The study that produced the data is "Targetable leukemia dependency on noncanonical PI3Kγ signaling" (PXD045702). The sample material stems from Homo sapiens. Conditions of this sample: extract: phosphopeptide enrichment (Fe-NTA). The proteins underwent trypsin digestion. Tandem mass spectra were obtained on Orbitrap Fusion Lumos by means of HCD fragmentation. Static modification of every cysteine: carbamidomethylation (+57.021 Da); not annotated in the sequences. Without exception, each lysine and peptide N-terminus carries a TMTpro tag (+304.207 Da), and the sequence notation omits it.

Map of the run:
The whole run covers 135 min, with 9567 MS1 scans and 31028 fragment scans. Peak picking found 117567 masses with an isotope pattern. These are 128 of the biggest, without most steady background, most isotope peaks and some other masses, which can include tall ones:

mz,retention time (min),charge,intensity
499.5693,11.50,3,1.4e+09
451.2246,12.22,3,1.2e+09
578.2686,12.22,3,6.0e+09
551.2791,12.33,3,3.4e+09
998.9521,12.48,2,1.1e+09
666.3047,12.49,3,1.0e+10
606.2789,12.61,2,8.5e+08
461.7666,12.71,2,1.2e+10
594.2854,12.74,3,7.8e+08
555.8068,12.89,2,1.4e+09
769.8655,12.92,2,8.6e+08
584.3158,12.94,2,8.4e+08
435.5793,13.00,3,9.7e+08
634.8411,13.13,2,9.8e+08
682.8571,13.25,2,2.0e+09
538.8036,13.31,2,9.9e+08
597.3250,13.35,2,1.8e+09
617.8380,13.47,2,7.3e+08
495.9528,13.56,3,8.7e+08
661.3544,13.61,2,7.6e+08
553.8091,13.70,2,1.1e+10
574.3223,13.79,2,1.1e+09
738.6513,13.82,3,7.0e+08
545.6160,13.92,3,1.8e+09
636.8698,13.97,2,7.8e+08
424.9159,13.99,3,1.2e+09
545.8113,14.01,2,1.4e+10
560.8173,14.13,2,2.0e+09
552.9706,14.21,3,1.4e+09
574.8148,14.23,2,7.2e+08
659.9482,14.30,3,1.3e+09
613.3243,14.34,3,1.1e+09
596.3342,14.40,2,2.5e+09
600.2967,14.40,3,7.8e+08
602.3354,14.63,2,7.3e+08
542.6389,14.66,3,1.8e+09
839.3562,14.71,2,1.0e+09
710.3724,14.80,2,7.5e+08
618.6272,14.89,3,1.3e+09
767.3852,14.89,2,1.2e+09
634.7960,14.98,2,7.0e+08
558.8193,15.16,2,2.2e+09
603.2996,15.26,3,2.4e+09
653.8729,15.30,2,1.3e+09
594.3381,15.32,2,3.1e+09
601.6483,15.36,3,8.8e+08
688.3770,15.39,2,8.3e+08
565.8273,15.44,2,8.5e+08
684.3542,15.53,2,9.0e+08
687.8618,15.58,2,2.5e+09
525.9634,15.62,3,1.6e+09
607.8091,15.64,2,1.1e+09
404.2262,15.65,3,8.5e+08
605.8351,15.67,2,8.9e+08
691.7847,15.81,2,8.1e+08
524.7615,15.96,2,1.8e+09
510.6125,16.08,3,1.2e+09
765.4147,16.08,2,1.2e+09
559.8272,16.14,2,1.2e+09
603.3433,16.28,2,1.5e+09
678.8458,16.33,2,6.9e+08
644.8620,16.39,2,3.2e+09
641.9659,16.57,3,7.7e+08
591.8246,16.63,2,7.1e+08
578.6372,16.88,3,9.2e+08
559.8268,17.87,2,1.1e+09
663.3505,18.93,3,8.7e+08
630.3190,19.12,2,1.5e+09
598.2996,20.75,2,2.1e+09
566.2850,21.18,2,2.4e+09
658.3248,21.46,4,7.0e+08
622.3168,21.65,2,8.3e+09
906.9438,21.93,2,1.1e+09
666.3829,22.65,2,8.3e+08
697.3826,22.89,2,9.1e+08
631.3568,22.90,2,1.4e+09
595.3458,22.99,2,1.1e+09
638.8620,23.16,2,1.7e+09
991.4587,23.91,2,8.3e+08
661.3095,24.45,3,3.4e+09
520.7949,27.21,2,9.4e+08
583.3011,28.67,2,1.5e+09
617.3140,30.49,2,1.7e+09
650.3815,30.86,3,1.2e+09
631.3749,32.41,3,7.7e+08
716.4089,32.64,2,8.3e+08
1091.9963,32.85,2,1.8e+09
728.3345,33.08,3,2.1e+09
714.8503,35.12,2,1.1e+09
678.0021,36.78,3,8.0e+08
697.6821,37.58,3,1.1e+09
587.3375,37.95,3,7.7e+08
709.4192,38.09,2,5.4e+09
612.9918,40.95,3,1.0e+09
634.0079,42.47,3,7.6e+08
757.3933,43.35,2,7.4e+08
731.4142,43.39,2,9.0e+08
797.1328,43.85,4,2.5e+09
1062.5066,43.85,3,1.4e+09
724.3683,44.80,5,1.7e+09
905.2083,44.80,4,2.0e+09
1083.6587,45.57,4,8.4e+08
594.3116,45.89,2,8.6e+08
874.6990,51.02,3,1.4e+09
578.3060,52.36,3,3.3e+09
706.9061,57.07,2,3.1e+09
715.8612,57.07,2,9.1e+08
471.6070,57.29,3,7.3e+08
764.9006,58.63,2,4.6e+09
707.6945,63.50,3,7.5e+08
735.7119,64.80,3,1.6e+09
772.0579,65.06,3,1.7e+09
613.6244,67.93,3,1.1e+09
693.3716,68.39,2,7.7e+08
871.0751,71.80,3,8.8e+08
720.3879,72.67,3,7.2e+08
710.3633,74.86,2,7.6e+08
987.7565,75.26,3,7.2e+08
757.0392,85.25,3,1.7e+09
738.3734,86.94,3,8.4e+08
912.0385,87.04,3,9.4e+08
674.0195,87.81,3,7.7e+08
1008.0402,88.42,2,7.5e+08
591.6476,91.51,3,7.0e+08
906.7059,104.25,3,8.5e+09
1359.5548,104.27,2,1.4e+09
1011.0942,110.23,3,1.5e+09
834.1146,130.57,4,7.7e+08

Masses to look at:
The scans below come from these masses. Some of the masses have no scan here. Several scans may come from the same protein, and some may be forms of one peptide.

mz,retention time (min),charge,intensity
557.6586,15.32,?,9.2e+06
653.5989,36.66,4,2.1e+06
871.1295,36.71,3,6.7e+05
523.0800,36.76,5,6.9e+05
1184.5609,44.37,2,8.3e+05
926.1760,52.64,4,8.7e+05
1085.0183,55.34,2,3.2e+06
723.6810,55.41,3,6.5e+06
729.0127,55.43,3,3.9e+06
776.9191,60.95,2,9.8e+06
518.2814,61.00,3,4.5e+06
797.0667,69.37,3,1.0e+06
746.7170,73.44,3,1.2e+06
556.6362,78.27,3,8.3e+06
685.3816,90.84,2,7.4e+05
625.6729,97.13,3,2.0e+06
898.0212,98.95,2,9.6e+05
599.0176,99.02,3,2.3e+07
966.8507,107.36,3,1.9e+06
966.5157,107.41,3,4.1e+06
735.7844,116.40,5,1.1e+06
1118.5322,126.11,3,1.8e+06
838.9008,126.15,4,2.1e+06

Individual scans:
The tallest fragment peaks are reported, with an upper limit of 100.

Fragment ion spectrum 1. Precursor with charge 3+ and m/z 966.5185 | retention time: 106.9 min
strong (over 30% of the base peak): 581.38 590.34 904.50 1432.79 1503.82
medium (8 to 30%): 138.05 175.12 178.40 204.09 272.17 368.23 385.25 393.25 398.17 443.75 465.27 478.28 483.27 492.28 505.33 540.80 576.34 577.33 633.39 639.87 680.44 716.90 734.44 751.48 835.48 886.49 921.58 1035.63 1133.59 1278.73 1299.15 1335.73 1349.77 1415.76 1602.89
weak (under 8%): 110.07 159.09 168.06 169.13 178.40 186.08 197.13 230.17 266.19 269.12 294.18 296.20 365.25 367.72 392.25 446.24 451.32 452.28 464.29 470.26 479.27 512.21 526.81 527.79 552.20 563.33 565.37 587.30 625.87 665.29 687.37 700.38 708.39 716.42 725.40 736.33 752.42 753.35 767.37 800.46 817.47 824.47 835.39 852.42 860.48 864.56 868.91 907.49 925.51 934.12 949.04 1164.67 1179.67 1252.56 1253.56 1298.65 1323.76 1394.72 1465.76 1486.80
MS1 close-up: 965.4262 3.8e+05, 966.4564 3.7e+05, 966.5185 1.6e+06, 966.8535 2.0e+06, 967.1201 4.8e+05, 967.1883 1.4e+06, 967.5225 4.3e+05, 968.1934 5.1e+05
What it could be:
1. SLQTTS(ph)PPVVAPGNENGLAVPVPLR - 98%
Assigned peaks:
y14: 1432.79
b6-98: 904.50
y5: 581.38
y15: 1503.82
b3: 633.39
y7: 751.48
b4: 734.44
y3: 385.25
y16: 1602.89
y14^2+: 716.90
y10: 1035.63
y6: 680.44
y13: 1335.73
y9: 921.58
y1: 175.12
int. PGNE: 398.17
b5: 835.48
b2: 505.33
y3-17: 368.23
int. PPVV: 393.25
y14-17: 1415.76
b11: 1465.76
y11: 1164.67
int. PGN: 269.12
int. PPV: 294.18
y8: 864.56
int. PGNEN: 512.21
b1: 392.25
y15^2+: 752.42
int. PV-28: 169.13
int. PV: 197.13
y15-17: 1486.80
int. PPVVA: 464.29
b5-18: 817.47
b10: 1394.72
b4-18: 716.42
int. PVV: 296.20
y14-17^2+: 708.39

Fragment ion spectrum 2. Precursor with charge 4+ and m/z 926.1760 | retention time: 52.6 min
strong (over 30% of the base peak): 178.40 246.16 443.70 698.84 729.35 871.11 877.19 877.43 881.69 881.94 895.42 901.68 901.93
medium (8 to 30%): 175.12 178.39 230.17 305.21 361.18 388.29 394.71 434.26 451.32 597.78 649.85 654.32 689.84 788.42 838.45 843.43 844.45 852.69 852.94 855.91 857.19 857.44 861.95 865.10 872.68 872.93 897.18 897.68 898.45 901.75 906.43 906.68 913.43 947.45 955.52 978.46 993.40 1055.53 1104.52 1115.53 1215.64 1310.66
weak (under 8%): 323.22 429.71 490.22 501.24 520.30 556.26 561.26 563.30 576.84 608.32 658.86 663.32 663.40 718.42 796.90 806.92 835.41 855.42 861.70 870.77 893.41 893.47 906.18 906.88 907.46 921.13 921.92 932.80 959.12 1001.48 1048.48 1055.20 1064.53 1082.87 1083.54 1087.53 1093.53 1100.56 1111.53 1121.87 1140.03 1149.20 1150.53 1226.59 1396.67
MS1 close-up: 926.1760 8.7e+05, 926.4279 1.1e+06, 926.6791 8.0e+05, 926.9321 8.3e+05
What it could be:
1. EERS(ph)PQTLAPVGEDAMKT(ph)PS(ph)PAAEDAR - 99%
Assigned peaks:
y9-98: 895.42
y7: 729.35
parent-98^4+: 901.68
parent-98^4+ iso1: 901.93
y2: 246.16
b9^2+: 698.84
b4^2+: 443.70
b4-98^2+: 394.71
b4-98: 788.42
b14^2+: 947.45
y9: 993.40
b7-18^2+: 597.78
b8-18^2+: 654.32
y18-98^2+: 1104.52
whole tag: 305.21
y1: 175.12
b17^3+: 843.43
y14-98^2+: 913.43
b14-98^2+: 898.45
b9-98^2+: 649.85
b9-18^2+: 689.84
b1: 434.26
y3: 361.18
y13-98^2+: 855.91
b11^2+: 796.90
b6^2+: 556.26
y5: 561.26
b9: 1396.67
b2: 563.30
y4: 490.22
parent-17^4+: 921.92
b16^2+: 1048.48
y19-98^2+: 1140.03
b8^2+: 663.32

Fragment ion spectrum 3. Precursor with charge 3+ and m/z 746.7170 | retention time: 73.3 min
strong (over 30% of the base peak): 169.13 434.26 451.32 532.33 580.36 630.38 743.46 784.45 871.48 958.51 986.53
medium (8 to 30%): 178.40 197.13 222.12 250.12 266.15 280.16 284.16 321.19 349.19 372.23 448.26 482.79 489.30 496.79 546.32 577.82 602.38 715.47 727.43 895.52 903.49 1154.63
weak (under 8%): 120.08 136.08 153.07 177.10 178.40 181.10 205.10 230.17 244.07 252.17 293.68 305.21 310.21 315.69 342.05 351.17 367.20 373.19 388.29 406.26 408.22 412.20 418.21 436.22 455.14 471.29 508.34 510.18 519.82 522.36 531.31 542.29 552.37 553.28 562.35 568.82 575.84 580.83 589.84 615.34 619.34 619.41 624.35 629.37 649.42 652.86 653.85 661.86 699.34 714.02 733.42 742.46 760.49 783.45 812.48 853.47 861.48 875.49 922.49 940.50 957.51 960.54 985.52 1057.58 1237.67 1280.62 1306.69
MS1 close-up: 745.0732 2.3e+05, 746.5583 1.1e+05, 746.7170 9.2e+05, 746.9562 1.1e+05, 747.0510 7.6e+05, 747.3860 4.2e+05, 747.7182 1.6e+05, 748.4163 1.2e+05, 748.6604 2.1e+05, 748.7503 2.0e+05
What it could be:
1. EPVICT(ph)PVSSGFEK - 99%
Assigned peaks:
b4: 743.46
b3: 630.38
y6: 958.51
b6-98: 986.53
y1: 451.32
y4: 784.45
y2: 580.36
y5: 871.48
b1: 434.26
int. PV-28: 169.13
b5: 903.49
y3: 727.43
y8^2+: 577.82
a4: 715.47
a3: 602.38
int. PV: 197.13
int. PVS-18: 266.15
y8: 1154.63
int. PVS: 284.16
y7: 1057.58
y9-98^2+: 619.34
y2-18: 562.35
imm. F: 120.08
b2: 531.31
whole tag: 305.21
y9-98: 1237.67
y6-18: 940.50
y5-18: 853.47
a5: 875.49
y8-18^2+: 568.82
a1: 406.26
int. GF-28: 177.10
int. VIC: 373.19
int. ICT(ph): 455.14
int. GF: 205.10
b8: 1280.62
int. CT(ph): 342.05

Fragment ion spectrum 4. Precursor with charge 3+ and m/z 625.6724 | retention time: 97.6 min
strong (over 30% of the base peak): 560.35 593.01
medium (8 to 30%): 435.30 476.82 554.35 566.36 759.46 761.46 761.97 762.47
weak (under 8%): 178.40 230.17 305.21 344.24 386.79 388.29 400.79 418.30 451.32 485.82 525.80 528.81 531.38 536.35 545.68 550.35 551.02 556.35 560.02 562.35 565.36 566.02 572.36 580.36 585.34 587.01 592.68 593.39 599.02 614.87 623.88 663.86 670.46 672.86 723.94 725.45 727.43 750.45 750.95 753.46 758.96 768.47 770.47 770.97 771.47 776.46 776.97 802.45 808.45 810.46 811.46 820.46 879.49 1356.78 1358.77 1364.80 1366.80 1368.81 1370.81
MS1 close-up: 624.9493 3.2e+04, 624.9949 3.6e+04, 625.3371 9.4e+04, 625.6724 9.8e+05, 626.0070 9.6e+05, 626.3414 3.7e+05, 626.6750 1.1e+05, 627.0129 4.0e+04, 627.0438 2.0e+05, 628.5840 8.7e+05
What it could be:
1. ILRLS(ph)T(ph)FEK - 99%
Assigned peaks:
parent-98^3+: 593.01
b5-98^2+: 435.30
y1: 451.32
y3: 727.43
y2: 580.36
b3^2+: 344.24
y4-98: 810.46
b8-98^2+: 663.86
b3-17: 670.46
whole tag: 305.21
b1: 418.30
b4^2+: 400.79
y2-18: 562.35
b6-98^2+: 525.80
b2: 531.38

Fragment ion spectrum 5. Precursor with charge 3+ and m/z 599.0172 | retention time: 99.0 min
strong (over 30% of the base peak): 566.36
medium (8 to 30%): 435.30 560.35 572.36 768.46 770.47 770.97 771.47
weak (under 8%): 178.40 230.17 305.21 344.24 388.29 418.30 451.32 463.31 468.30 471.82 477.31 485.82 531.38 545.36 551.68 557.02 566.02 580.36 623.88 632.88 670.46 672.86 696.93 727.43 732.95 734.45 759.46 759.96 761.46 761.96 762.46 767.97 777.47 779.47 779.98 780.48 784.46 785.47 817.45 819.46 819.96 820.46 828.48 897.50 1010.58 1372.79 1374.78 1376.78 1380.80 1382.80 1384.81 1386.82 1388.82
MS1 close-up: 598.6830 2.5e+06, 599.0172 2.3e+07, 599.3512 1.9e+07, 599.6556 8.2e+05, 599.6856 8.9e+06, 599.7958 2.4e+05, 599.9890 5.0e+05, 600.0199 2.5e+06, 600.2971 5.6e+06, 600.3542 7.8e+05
Relative to scan 4, this peptide measures about 79.97 Da lighter. Shared peaks include scan 4's b1, b2, b3^2+, y1, y2 and y3.
What it could be:
1. ILRLS(ph)TFEK - 99%
Assigned peaks:
parent-98^3+: 566.36
b5-98^2+: 435.30
y1: 451.32
y2: 580.36
y4: 828.48
y3: 727.43
b3^2+: 344.24
b8-98^2+: 623.88
b6-98^2+: 485.82
whole tag: 305.21
b1: 418.30
b3-17: 670.46
y6-98: 1010.58
y5-98: 897.50
b8^2+: 672.86
b2: 531.38

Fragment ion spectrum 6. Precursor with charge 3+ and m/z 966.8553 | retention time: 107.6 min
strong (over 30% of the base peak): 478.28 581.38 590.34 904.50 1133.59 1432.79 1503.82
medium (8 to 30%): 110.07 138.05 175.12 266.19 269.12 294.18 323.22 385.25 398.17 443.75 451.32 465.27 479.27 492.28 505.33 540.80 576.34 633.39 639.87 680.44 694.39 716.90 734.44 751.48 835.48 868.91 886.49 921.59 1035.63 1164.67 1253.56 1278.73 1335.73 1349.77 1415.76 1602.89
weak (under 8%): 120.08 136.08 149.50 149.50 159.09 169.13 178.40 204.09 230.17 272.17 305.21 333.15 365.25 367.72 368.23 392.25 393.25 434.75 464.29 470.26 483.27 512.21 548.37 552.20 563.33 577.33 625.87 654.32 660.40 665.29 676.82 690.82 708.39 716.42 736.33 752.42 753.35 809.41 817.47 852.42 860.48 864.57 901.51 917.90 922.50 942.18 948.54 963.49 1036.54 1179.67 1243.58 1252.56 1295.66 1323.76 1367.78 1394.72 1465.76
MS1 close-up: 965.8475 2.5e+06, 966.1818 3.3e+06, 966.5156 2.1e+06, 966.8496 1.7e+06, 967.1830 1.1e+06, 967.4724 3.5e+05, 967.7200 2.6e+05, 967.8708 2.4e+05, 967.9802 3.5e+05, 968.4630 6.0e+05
What it could be:
1. SLQTTS(ph)PPVVAPGNENGLAVPVPLR as its M+1 isotope - 98%
Assigned peaks:
y14: 1432.79
b6-98: 904.50
y5: 581.38
y15: 1503.82
b3: 633.39
y7: 751.48
b4: 734.44
y3: 385.25
y10: 1035.63
y6: 680.44
y16: 1602.89
y14^2+: 716.90
y1: 175.12
y13: 1335.73
b5: 835.48
y9: 921.59
int. PGNE: 398.17
y14-17: 1415.76
b2: 505.33
y11: 1164.67
int. PPV: 294.18
int. PGN: 269.12
y3-17: 368.23
b11: 1465.76
int. PPVV: 393.25
b1: 392.25
y19^2+: 948.54
int. PPVVA: 464.29
whole tag: 305.21
y8: 864.57
b4-18: 716.42
b10: 1394.72
y14-17^2+: 708.39
y15^2+: 752.42
b9: 1295.66
int. PGNEN: 512.21
b11-98: 1367.78
b5-18: 817.47

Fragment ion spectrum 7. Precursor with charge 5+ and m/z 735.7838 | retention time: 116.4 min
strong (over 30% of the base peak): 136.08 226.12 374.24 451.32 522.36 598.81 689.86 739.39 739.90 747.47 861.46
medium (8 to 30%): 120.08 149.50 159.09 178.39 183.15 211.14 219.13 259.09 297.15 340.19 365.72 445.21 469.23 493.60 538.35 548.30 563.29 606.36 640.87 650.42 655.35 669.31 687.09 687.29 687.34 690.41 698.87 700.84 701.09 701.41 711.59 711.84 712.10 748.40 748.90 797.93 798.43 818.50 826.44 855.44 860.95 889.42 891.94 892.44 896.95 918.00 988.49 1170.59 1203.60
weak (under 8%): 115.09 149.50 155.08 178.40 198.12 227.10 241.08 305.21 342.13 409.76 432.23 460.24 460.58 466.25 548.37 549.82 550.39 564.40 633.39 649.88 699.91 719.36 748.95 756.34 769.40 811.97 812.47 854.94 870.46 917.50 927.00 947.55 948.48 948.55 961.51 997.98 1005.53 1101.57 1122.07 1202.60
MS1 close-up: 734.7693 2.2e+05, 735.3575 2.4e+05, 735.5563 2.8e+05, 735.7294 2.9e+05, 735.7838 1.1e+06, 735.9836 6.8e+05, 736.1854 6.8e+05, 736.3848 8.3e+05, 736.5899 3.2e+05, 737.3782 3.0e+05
What it could be:
1. RLS(ph)AQGQAISVVGSLSSM(ox)SPLEEEAPQAK - 90%
Assigned peaks:
y1: 451.32
y4: 747.47
y4^2+: 374.24
y2: 522.36
b10-18^2+: 689.86
b14-18^2+ iso1: 861.46
b11-18^2+ iso1: 739.90
b11-18^2+: 739.39
int. PQ: 226.12
b8^2+: 598.81
b9^2+: 655.35
b12^2+ iso1: 798.43
b14-18^2+: 860.95
b12^2+: 797.93
y3: 650.42
b11^2+ iso1: 748.90
b10^2+: 698.87
b7^2+: 563.29
b11^2+: 748.40
int. PLE: 340.19
y4-17^2+: 365.72
int. PL-28: 183.15
int. EE: 259.09
int. M(ox)SPL: 445.21
b13^2+: 826.44
b9-98^2+: 606.36
y5: 818.50
int. PLEEEA: 669.31
int. PL: 211.14
int. PLEE: 469.23
b15-18^2+ iso1: 918.00
int. APQ: 297.15
int. PQ-28: 198.12
y3-17: 633.39
whole tag: 305.21
y5^2+: 409.76
b16-17^2+: 961.51
b12-98^2+: 748.95
b8-98^2+: 549.82
y6 iso1: 948.55
b10-98^2+: 649.88
b15-18^2+: 917.50
y6: 947.55
int. EE-18: 241.08

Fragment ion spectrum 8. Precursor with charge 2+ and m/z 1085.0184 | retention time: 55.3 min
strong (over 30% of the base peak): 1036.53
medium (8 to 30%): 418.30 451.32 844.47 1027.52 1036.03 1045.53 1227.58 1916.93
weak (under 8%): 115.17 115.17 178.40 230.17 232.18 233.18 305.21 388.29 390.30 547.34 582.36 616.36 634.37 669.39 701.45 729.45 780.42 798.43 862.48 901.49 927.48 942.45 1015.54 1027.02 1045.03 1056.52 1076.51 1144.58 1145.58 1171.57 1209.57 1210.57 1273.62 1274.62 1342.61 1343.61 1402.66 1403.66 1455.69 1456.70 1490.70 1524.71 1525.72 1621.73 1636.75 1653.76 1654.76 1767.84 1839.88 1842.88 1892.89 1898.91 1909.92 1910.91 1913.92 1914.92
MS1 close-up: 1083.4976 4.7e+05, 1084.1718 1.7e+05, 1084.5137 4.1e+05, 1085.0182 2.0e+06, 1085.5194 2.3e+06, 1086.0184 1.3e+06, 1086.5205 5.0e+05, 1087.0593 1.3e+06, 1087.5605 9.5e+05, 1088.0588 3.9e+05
What it could be:
1. LES(ph)IDGNEEESMK - 99%
Assigned peaks:
parent-98^2+: 1036.03
y1: 451.32
y8: 1227.58
b5-98: 844.47
b1: 418.30
b3-98: 616.36
y3: 669.39
b2: 547.34
whole tag: 305.21
b4-98: 729.45
y12-98 iso1: 1654.76
parent-17^2+: 1076.51
y2: 582.36
y9 iso1: 1343.61
y4: 798.43
a1: 390.30
y5: 927.48
b5: 942.45
y9: 1342.61
b10-98 iso1: 1403.66
y12-98: 1653.76
b9-98 iso1: 1274.62
b7-98: 1015.54
y6: 1056.52
y10 iso1: 1456.70
b10-98: 1402.66
b8-98 iso1: 1145.58
b8-98: 1144.58
y10: 1455.69
b9-98: 1273.62
y11-98: 1524.71
y4-18: 780.42
y8-17: 1210.57
b6-98: 901.49
y8-18: 1209.57

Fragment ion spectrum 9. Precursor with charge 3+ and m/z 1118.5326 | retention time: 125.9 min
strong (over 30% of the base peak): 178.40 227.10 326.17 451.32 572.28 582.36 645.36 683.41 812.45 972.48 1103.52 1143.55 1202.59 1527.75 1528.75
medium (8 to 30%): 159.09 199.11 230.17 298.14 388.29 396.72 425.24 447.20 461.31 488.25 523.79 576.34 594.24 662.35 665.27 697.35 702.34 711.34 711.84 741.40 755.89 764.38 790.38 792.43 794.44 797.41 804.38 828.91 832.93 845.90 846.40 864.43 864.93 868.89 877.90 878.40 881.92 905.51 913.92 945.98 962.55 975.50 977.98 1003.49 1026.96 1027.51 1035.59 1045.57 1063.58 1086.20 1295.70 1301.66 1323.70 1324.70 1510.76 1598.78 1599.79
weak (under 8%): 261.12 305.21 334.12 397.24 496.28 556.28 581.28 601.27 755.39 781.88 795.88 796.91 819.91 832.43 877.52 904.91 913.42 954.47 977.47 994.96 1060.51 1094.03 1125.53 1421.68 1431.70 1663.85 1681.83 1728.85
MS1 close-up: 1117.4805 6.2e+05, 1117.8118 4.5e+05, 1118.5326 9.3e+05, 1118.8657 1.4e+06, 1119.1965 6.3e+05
What it could be:
1. RDS(ph)FIGTPYWM(ox)APEVVMCETMK as its M+1 isotope - 99%
Assigned peaks:
y6: 1103.52
y1: 451.32
y5: 972.48
y10 iso1: 1528.75
y3: 683.41
y10: 1527.75
y7: 1202.59
y2: 582.36
int. PEV: 326.17
y4: 812.45
b7-18: 1143.55
int. PE: 227.10
b7-18^2+: 572.28
b3-98: 645.36
b5: 1003.49
b2: 576.34
b7-98: 1063.58
b11-98^2+: 828.91
b9^2+ iso1: 711.84
b11^2+ iso1: 878.40
b4-98: 792.43
b12-98^2+ iso1: 864.93
b10^2+: 804.38
int. PEVV: 425.24
imm. W: 159.09
int. PYWM(ox): 594.24
b14-98^2+ iso1: 977.98
b12^2+ iso1: 913.92
int. PYWM(ox)A: 665.27
b9^2+: 711.34
y8: 1301.66
b11-18^2+: 868.89
y4-18: 794.44
y10^2+: 764.38
b11^2+: 877.90
a5: 975.50
int. APE: 298.14
y11 iso1: 1599.79
b9-98 iso1: 1324.70
b5-98: 905.51
b10-98^2+ iso1: 755.89
b12-98^2+: 864.43
b9-98^2+: 662.35
y11: 1598.78
int. PYW: 447.20
b9-98: 1323.70
int. TP: 199.11
b4-98^2+: 396.72
b9-18^2+: 702.34
b1: 461.31
b14-98^2+: 977.47
b12^2+: 913.42
whole tag: 305.21
b10-98^2+: 755.39
int. PEVVM: 556.28
b6: 1060.51
b7^2+: 581.28
b9: 1421.68
y12-64: 1681.83
int. WM(ox): 334.12
b16^2+: 1125.53
int. PY: 261.12
b12-17^2+: 904.91
y5-18: 954.47

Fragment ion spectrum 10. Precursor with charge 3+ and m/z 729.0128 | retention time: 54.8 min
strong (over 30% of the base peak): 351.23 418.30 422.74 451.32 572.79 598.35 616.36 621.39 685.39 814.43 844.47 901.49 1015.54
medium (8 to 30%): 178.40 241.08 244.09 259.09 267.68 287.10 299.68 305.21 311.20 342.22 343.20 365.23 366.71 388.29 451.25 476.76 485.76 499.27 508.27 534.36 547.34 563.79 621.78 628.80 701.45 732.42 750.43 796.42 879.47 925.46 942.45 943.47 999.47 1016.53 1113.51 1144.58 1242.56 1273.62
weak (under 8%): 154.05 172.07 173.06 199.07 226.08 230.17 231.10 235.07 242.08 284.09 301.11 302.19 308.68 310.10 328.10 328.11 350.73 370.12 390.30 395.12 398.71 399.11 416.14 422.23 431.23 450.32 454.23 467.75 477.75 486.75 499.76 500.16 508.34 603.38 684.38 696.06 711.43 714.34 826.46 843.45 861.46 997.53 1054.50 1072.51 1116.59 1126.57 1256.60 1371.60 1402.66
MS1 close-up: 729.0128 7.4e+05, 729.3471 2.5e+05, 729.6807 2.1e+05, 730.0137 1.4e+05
Against scan 8, the neutral mass is about 15.99 Da heavier. Recurring here: scan 8's b1, b2, b5 and y1. Shifted by that mass: scan 8's y2 to 598.35, y3 to 685.39, y4 to 814.43, y5 to 943.47, y6 to 1072.51.
What it could be:
1. LES(ph)IDGNEEESM(ox)K - 99%
Assigned peaks:
y1: 451.32
y3: 685.39
b5-98: 844.47
y3-64: 621.39
y2: 598.35
y4: 814.43
b6-98: 901.49
b1: 418.30
b7-98: 1015.54
b3-98: 616.36
y4-64: 750.43
y2-64: 534.36
b8-98: 1144.58
b2: 547.34
b5: 942.45
y5: 943.47
int. EE-18: 241.08
y3^2+: 343.20
whole tag: 305.21
y3-64^2+: 311.20
b7: 1113.51
y5-64: 879.47
y2-64^2+: 267.68
y2^2+: 299.68
b9-98: 1273.62
int. EE: 259.09
b8: 1242.56
y4-18: 796.42
b6: 999.47
int. DGN: 287.10
y5-18: 925.46
int. NE: 244.09
a1: 390.30
int. DGNE: 416.14
b10-98: 1402.66
int. NE-18: 226.08
int. SM(ox): 235.07
y6: 1072.51
int. DG: 173.06
int. GN: 172.07
b3: 714.34
b9: 1371.60
y6-18: 1054.50
int. EE-28: 231.10
int. GNE: 301.11
y4-18^2+: 398.71

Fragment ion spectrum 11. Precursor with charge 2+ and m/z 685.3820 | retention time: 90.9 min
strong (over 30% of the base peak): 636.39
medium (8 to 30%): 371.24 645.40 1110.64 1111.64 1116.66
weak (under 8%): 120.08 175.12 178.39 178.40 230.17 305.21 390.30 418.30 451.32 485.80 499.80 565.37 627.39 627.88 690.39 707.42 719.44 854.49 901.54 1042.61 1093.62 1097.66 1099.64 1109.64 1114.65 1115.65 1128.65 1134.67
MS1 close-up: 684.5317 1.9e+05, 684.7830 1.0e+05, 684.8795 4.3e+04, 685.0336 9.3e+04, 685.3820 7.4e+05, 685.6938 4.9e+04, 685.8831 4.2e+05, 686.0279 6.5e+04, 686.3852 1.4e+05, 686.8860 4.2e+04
What it could be:
1. IFPGLS(ph)PVR - 99%
Assigned peaks:
parent-98^2+: 636.39
y3: 371.24
b1: 418.30
b2: 565.37
y8-98: 854.49
b6-98: 901.54
y7-98: 707.42
y1: 175.12
imm. F: 120.08
a1: 390.30
whole tag: 305.21
b4: 719.44
b8-98: 1097.66

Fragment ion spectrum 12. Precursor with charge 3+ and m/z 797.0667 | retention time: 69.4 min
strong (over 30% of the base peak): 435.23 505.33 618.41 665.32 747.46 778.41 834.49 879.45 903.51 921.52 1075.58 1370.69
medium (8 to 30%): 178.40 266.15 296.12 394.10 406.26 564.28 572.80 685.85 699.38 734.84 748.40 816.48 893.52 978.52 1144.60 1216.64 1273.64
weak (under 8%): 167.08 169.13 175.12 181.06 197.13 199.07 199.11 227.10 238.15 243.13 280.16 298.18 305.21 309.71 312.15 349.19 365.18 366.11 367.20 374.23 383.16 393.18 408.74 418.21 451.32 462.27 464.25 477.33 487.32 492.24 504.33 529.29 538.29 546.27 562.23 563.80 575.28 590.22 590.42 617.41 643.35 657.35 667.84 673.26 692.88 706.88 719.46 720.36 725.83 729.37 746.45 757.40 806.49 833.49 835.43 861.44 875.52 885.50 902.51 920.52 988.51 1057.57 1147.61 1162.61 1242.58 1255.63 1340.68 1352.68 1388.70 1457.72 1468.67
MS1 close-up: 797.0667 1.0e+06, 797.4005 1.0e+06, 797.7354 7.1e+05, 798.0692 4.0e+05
What it could be:
1. TVIESSPES(ph)PVTITEPYR - 99%
Assigned peaks:
y7: 879.45
b6: 921.52
y9: 1075.58
y5: 665.32
y3: 435.23
b4: 747.46
b6-18: 903.51
b2: 505.33
b3: 618.41
y6: 778.41
y12-98: 1370.69
b5: 834.49
y10-98^2+: 572.80
y11-98: 1273.64
b9-98: 1216.64
y8: 978.52
y10-98: 1144.60
b5-18: 816.48
a6: 893.52
b1: 406.26
y12^2+: 734.84
int. PES(ph): 394.10
y12-98^2+: 685.85
y4: 564.28
y1: 175.12
y3-17: 418.21
int. PV-28: 169.13
b8: 1147.61
int. PE: 227.10
y12: 1468.67
y9^2+: 538.29
int. PE-28: 199.11
a4: 719.46
int. PVT: 298.18
int. PVT-18: 280.16
int. PV: 197.13
y13-98^2+: 729.37
int. PES(ph)PV: 590.22
a2: 477.33
a3: 590.42
y13-98: 1457.72
whole tag: 305.21
y12-18^2+: 725.83
y7-18: 861.44
y10: 1242.58
a5: 806.49
int. IE: 243.13
y9-18: 1057.57
y9-18^2+: 529.29
b2-18: 487.32
y4-18: 546.27

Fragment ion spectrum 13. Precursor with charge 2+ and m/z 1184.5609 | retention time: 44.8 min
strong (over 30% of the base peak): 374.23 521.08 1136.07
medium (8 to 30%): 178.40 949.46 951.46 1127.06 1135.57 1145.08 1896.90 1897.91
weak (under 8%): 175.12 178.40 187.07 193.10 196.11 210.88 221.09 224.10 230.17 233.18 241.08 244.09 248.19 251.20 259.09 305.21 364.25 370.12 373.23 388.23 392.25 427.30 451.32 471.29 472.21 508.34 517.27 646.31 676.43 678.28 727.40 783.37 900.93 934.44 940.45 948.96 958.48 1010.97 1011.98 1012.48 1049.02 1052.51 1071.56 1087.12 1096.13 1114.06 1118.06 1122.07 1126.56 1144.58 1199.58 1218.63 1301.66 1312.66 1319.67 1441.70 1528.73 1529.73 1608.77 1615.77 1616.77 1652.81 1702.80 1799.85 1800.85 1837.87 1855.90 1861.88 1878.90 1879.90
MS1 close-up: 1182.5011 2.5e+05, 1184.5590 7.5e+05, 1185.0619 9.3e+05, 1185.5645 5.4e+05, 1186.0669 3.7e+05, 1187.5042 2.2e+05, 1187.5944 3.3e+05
What it could be:
1. S(ph)PPSSSEIFTPAHEENVR - 99%
Assigned peaks:
parent-98^2+: 1135.57
y8: 951.46
y17^2+ iso1: 949.46
y17: 1896.90
y10: 1199.58
y16 iso1: 1800.85
y17^2+: 948.96
y9: 1052.51
whole tag: 305.21
y11: 1312.66
y1: 175.12
y16: 1799.85
y6: 783.37
b8-98: 1071.56
y14 iso1: 1616.77
b10-98: 1319.67
y5: 646.31
y3: 388.23
y17-17^2+: 940.45
y4: 517.27
b7-98: 958.48
y14: 1615.77
y12: 1441.70
y8-17: 934.44
y13: 1528.73
b9-98: 1218.63
b2-98: 471.29
y17-18: 1878.90
y15: 1702.80
b1: 472.21
int. PAHEEN: 678.28

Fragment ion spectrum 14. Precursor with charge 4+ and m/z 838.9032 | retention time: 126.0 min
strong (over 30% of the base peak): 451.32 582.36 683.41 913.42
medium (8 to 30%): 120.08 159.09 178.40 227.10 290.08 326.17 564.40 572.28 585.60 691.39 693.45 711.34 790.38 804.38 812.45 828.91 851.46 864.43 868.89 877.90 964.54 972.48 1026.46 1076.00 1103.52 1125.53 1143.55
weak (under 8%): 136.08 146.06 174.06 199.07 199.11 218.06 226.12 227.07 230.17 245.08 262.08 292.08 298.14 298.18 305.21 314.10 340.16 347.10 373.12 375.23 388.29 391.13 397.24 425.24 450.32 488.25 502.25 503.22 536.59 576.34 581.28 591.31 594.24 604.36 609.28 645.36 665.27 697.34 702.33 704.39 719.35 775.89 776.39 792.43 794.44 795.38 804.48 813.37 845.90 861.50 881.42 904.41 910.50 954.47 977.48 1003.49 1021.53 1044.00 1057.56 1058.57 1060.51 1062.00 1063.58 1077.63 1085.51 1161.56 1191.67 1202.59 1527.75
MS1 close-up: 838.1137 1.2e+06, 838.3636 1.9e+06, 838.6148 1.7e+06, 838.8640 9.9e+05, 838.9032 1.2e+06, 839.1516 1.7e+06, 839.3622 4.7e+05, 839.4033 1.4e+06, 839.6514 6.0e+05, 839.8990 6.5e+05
What it could be:
1. RDS(ph)FIGTPYWM(ox)APEVVMCETMK - 98%
Assigned peaks:
y1: 451.32
b12^2+: 913.42
y3: 683.41
y2: 582.36
b9^2+: 711.34
b11^2+: 877.90
y5: 972.48
b10^2+: 804.38
int. PE: 227.10
y6: 1103.52
int. PEV: 326.17
b7-18^2+: 572.28
y4: 812.45
b14^2+: 1026.46
b15^2+: 1076.00
int. CE: 290.08
b7-18: 1143.55
b16^2+: 1125.53
b12-98^2+: 864.43
b11-98^2+: 828.91
imm. F: 120.08
b11-18^2+: 868.89
imm. W: 159.09
b12-18^2+: 904.41
y7: 1202.59
int. PEVV: 425.24
b5: 1003.49
int. APE: 298.14
whole tag: 305.21
int. TP: 199.11
imm. Y: 136.08
int. MC: 292.08
int. CET-18: 373.12
y4-18: 794.44
b14-98^2+: 977.48
b3-98: 645.36
y5-18: 954.47
b4-98: 792.43
b7: 1161.56
b9-18^2+: 702.33
b2: 576.34
int. CE-28: 262.08
b10-18^2+: 795.38
b7^2+: 581.28
int. CET: 391.13
int. PYWM(ox): 594.24
b5^2+: 502.25
y6-18: 1085.51
y10: 1527.75
int. PYWM(ox)A: 665.27
b7-98: 1063.58
b6: 1060.51

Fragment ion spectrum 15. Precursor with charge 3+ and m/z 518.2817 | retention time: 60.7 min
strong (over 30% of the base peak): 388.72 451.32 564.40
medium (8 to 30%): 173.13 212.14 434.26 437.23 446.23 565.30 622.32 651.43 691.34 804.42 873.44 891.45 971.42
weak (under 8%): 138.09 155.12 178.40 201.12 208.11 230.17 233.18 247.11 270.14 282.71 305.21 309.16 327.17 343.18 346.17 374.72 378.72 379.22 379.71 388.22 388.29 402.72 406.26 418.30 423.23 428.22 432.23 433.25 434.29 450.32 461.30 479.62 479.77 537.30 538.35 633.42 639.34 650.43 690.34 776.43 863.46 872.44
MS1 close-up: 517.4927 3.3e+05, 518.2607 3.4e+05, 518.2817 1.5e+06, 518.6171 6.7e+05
What it could be:
1. EMGS(ph)LSIK - 99%
Assigned peaks:
y1: 451.32
y2: 564.40
b4-98: 691.34
b6-98: 891.45
y3: 651.43
b1: 434.26
b2: 565.30
b5-98: 804.42
int. LS-28: 173.13
b3: 622.32
b6-18: 971.42
whole tag: 305.21
y2^2+: 282.71
int. LS: 201.12
y3-18: 633.42
a2: 537.30
a1: 406.26
y1-17: 434.29

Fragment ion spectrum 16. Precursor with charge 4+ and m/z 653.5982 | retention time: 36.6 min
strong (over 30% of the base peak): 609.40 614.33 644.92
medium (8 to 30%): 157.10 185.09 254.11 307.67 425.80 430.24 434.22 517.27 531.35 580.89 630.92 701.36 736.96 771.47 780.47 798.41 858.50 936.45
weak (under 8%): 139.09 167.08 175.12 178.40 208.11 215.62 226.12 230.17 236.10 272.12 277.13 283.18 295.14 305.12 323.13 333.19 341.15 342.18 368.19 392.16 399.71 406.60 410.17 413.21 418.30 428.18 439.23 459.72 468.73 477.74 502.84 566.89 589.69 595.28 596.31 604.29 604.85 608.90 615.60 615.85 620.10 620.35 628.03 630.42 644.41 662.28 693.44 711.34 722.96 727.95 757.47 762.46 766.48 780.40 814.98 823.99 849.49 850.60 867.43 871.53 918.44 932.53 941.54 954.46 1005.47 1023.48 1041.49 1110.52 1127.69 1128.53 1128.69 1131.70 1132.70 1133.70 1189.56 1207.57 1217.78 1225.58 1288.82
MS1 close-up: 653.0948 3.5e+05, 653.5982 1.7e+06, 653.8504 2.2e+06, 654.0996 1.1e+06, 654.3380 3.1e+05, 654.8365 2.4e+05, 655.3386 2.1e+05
What it could be:
1. LKPGGVGAPSSSS(ph)PSPSPSAR - 98%
Assigned peaks:
b8^2+: 644.92
y6: 614.33
b7^2+: 609.40
b2^2+: 425.80
y8: 798.41
y4: 430.24
b5^2+: 531.35
y7: 701.36
b10^2+: 736.96
b11^2+: 780.47
y6^2+: 307.67
b6^2+: 580.89
int. PS: 185.09
b13-98^2+: 858.50
int. PSS-18: 254.11
b11-18^2+: 771.47
y9-98^2+: 434.22
int. GV: 157.10
y5: 517.27
b2: 850.60
int. PS-18: 167.08
y8^2+: 399.71
b10-18^2+: 727.95
b8: 1288.82
int. PSS: 272.12
y9-98: 867.43
b1: 418.30
y1: 175.12
y10-98^2+: 477.74
b12-18^2+: 814.98
y10-98: 954.46
y4-17: 413.21
y13-98: 1225.58
y7-18^2+: 342.18
b4^2+: 502.84
int. PGGVG: 368.19
y4^2+: 215.62
int. GAP: 226.12
y6-18: 596.31
y13^2+: 662.28
int. PGGVGA: 439.23
b7: 1217.78
y12-98: 1128.53
b9^2+: 693.44
y8-18: 780.40
b12^2+: 823.99
y3: 333.19
y11-98: 1041.49

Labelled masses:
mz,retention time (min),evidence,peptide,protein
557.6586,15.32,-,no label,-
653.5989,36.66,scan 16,LKPGGVGAPSSSS(ph)PSPSPSAR,SYMPK
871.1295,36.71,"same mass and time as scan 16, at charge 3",LKPGGVGAPSSSS(ph)PSPSPSAR,SYMPK
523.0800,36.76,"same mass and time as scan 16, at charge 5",LKPGGVGAPSSSS(ph)PSPSPSAR,SYMPK
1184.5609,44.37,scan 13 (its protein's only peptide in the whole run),S(ph)PPSSSEIFTPAHEENVR,MCRIP1 (rests on one peptide)
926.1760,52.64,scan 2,EERS(ph)PQTLAPVGEDAMKT(ph)PS(ph)PAAEDAR,SYMPK
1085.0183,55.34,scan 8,LES(ph)IDGNEEESMK,GEMIN5
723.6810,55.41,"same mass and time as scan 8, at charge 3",LES(ph)IDGNEEESMK,GEMIN5
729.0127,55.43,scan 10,LES(ph)IDGNEEESM(ox)K,GEMIN5
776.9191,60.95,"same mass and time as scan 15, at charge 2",EMGS(ph)LSIK,STK10
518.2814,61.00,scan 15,EMGS(ph)LSIK,STK10
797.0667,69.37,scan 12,TVIESSPES(ph)PVTITEPYR,GEMIN5
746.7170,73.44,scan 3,EPVICT(ph)PVSSGFEK,GEMIN5
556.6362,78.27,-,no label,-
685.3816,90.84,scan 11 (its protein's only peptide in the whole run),IFPGLS(ph)PVR,CARMIL1 (rests on one peptide)
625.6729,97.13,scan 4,ILRLS(ph)T(ph)FEK,STK10
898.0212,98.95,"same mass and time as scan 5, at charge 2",ILRLS(ph)TFEK,STK10
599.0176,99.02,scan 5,ILRLS(ph)TFEK,STK10
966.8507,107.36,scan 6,SLQTTS(ph)PPVVAPGNENGLAVPVPLR as its M+1 isotope,STK10
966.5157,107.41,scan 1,SLQTTS(ph)PPVVAPGNENGLAVPVPLR,STK10
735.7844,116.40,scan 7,RLS(ph)AQGQAISVVGSLSSM(ox)SPLEEEAPQAK,SYMPK
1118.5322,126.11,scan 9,RDS(ph)FIGTPYWM(ox)APEVVMCETMK as its M+1 isotope,STK10
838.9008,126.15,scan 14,RDS(ph)FIGTPYWM(ox)APEVVMCETMK,STK10

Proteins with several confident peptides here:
- Scans 1, 4, 5, 6, 9, 14 and 15: 4 peptides of Serine/threonine-protein kinase 10 (STK10, O94804). These scans cover residues 9-17, 189-210, 387-411 and 511-518 of its 968 residues.
- Scans 2, 7 and 16: 3 peptides of Symplekin (SYMPK, Q92797). These scans cover residues 492-520, 1159-1179 and 1240-1266 of its 1274 residues.
- Scans 3, 8, 10 and 12: 3 peptides of Gem-associated protein 5 (GEMIN5, Q8TEQ6). These scans cover residues 616-633, 755-767 and 802-815 of its 1508 residues.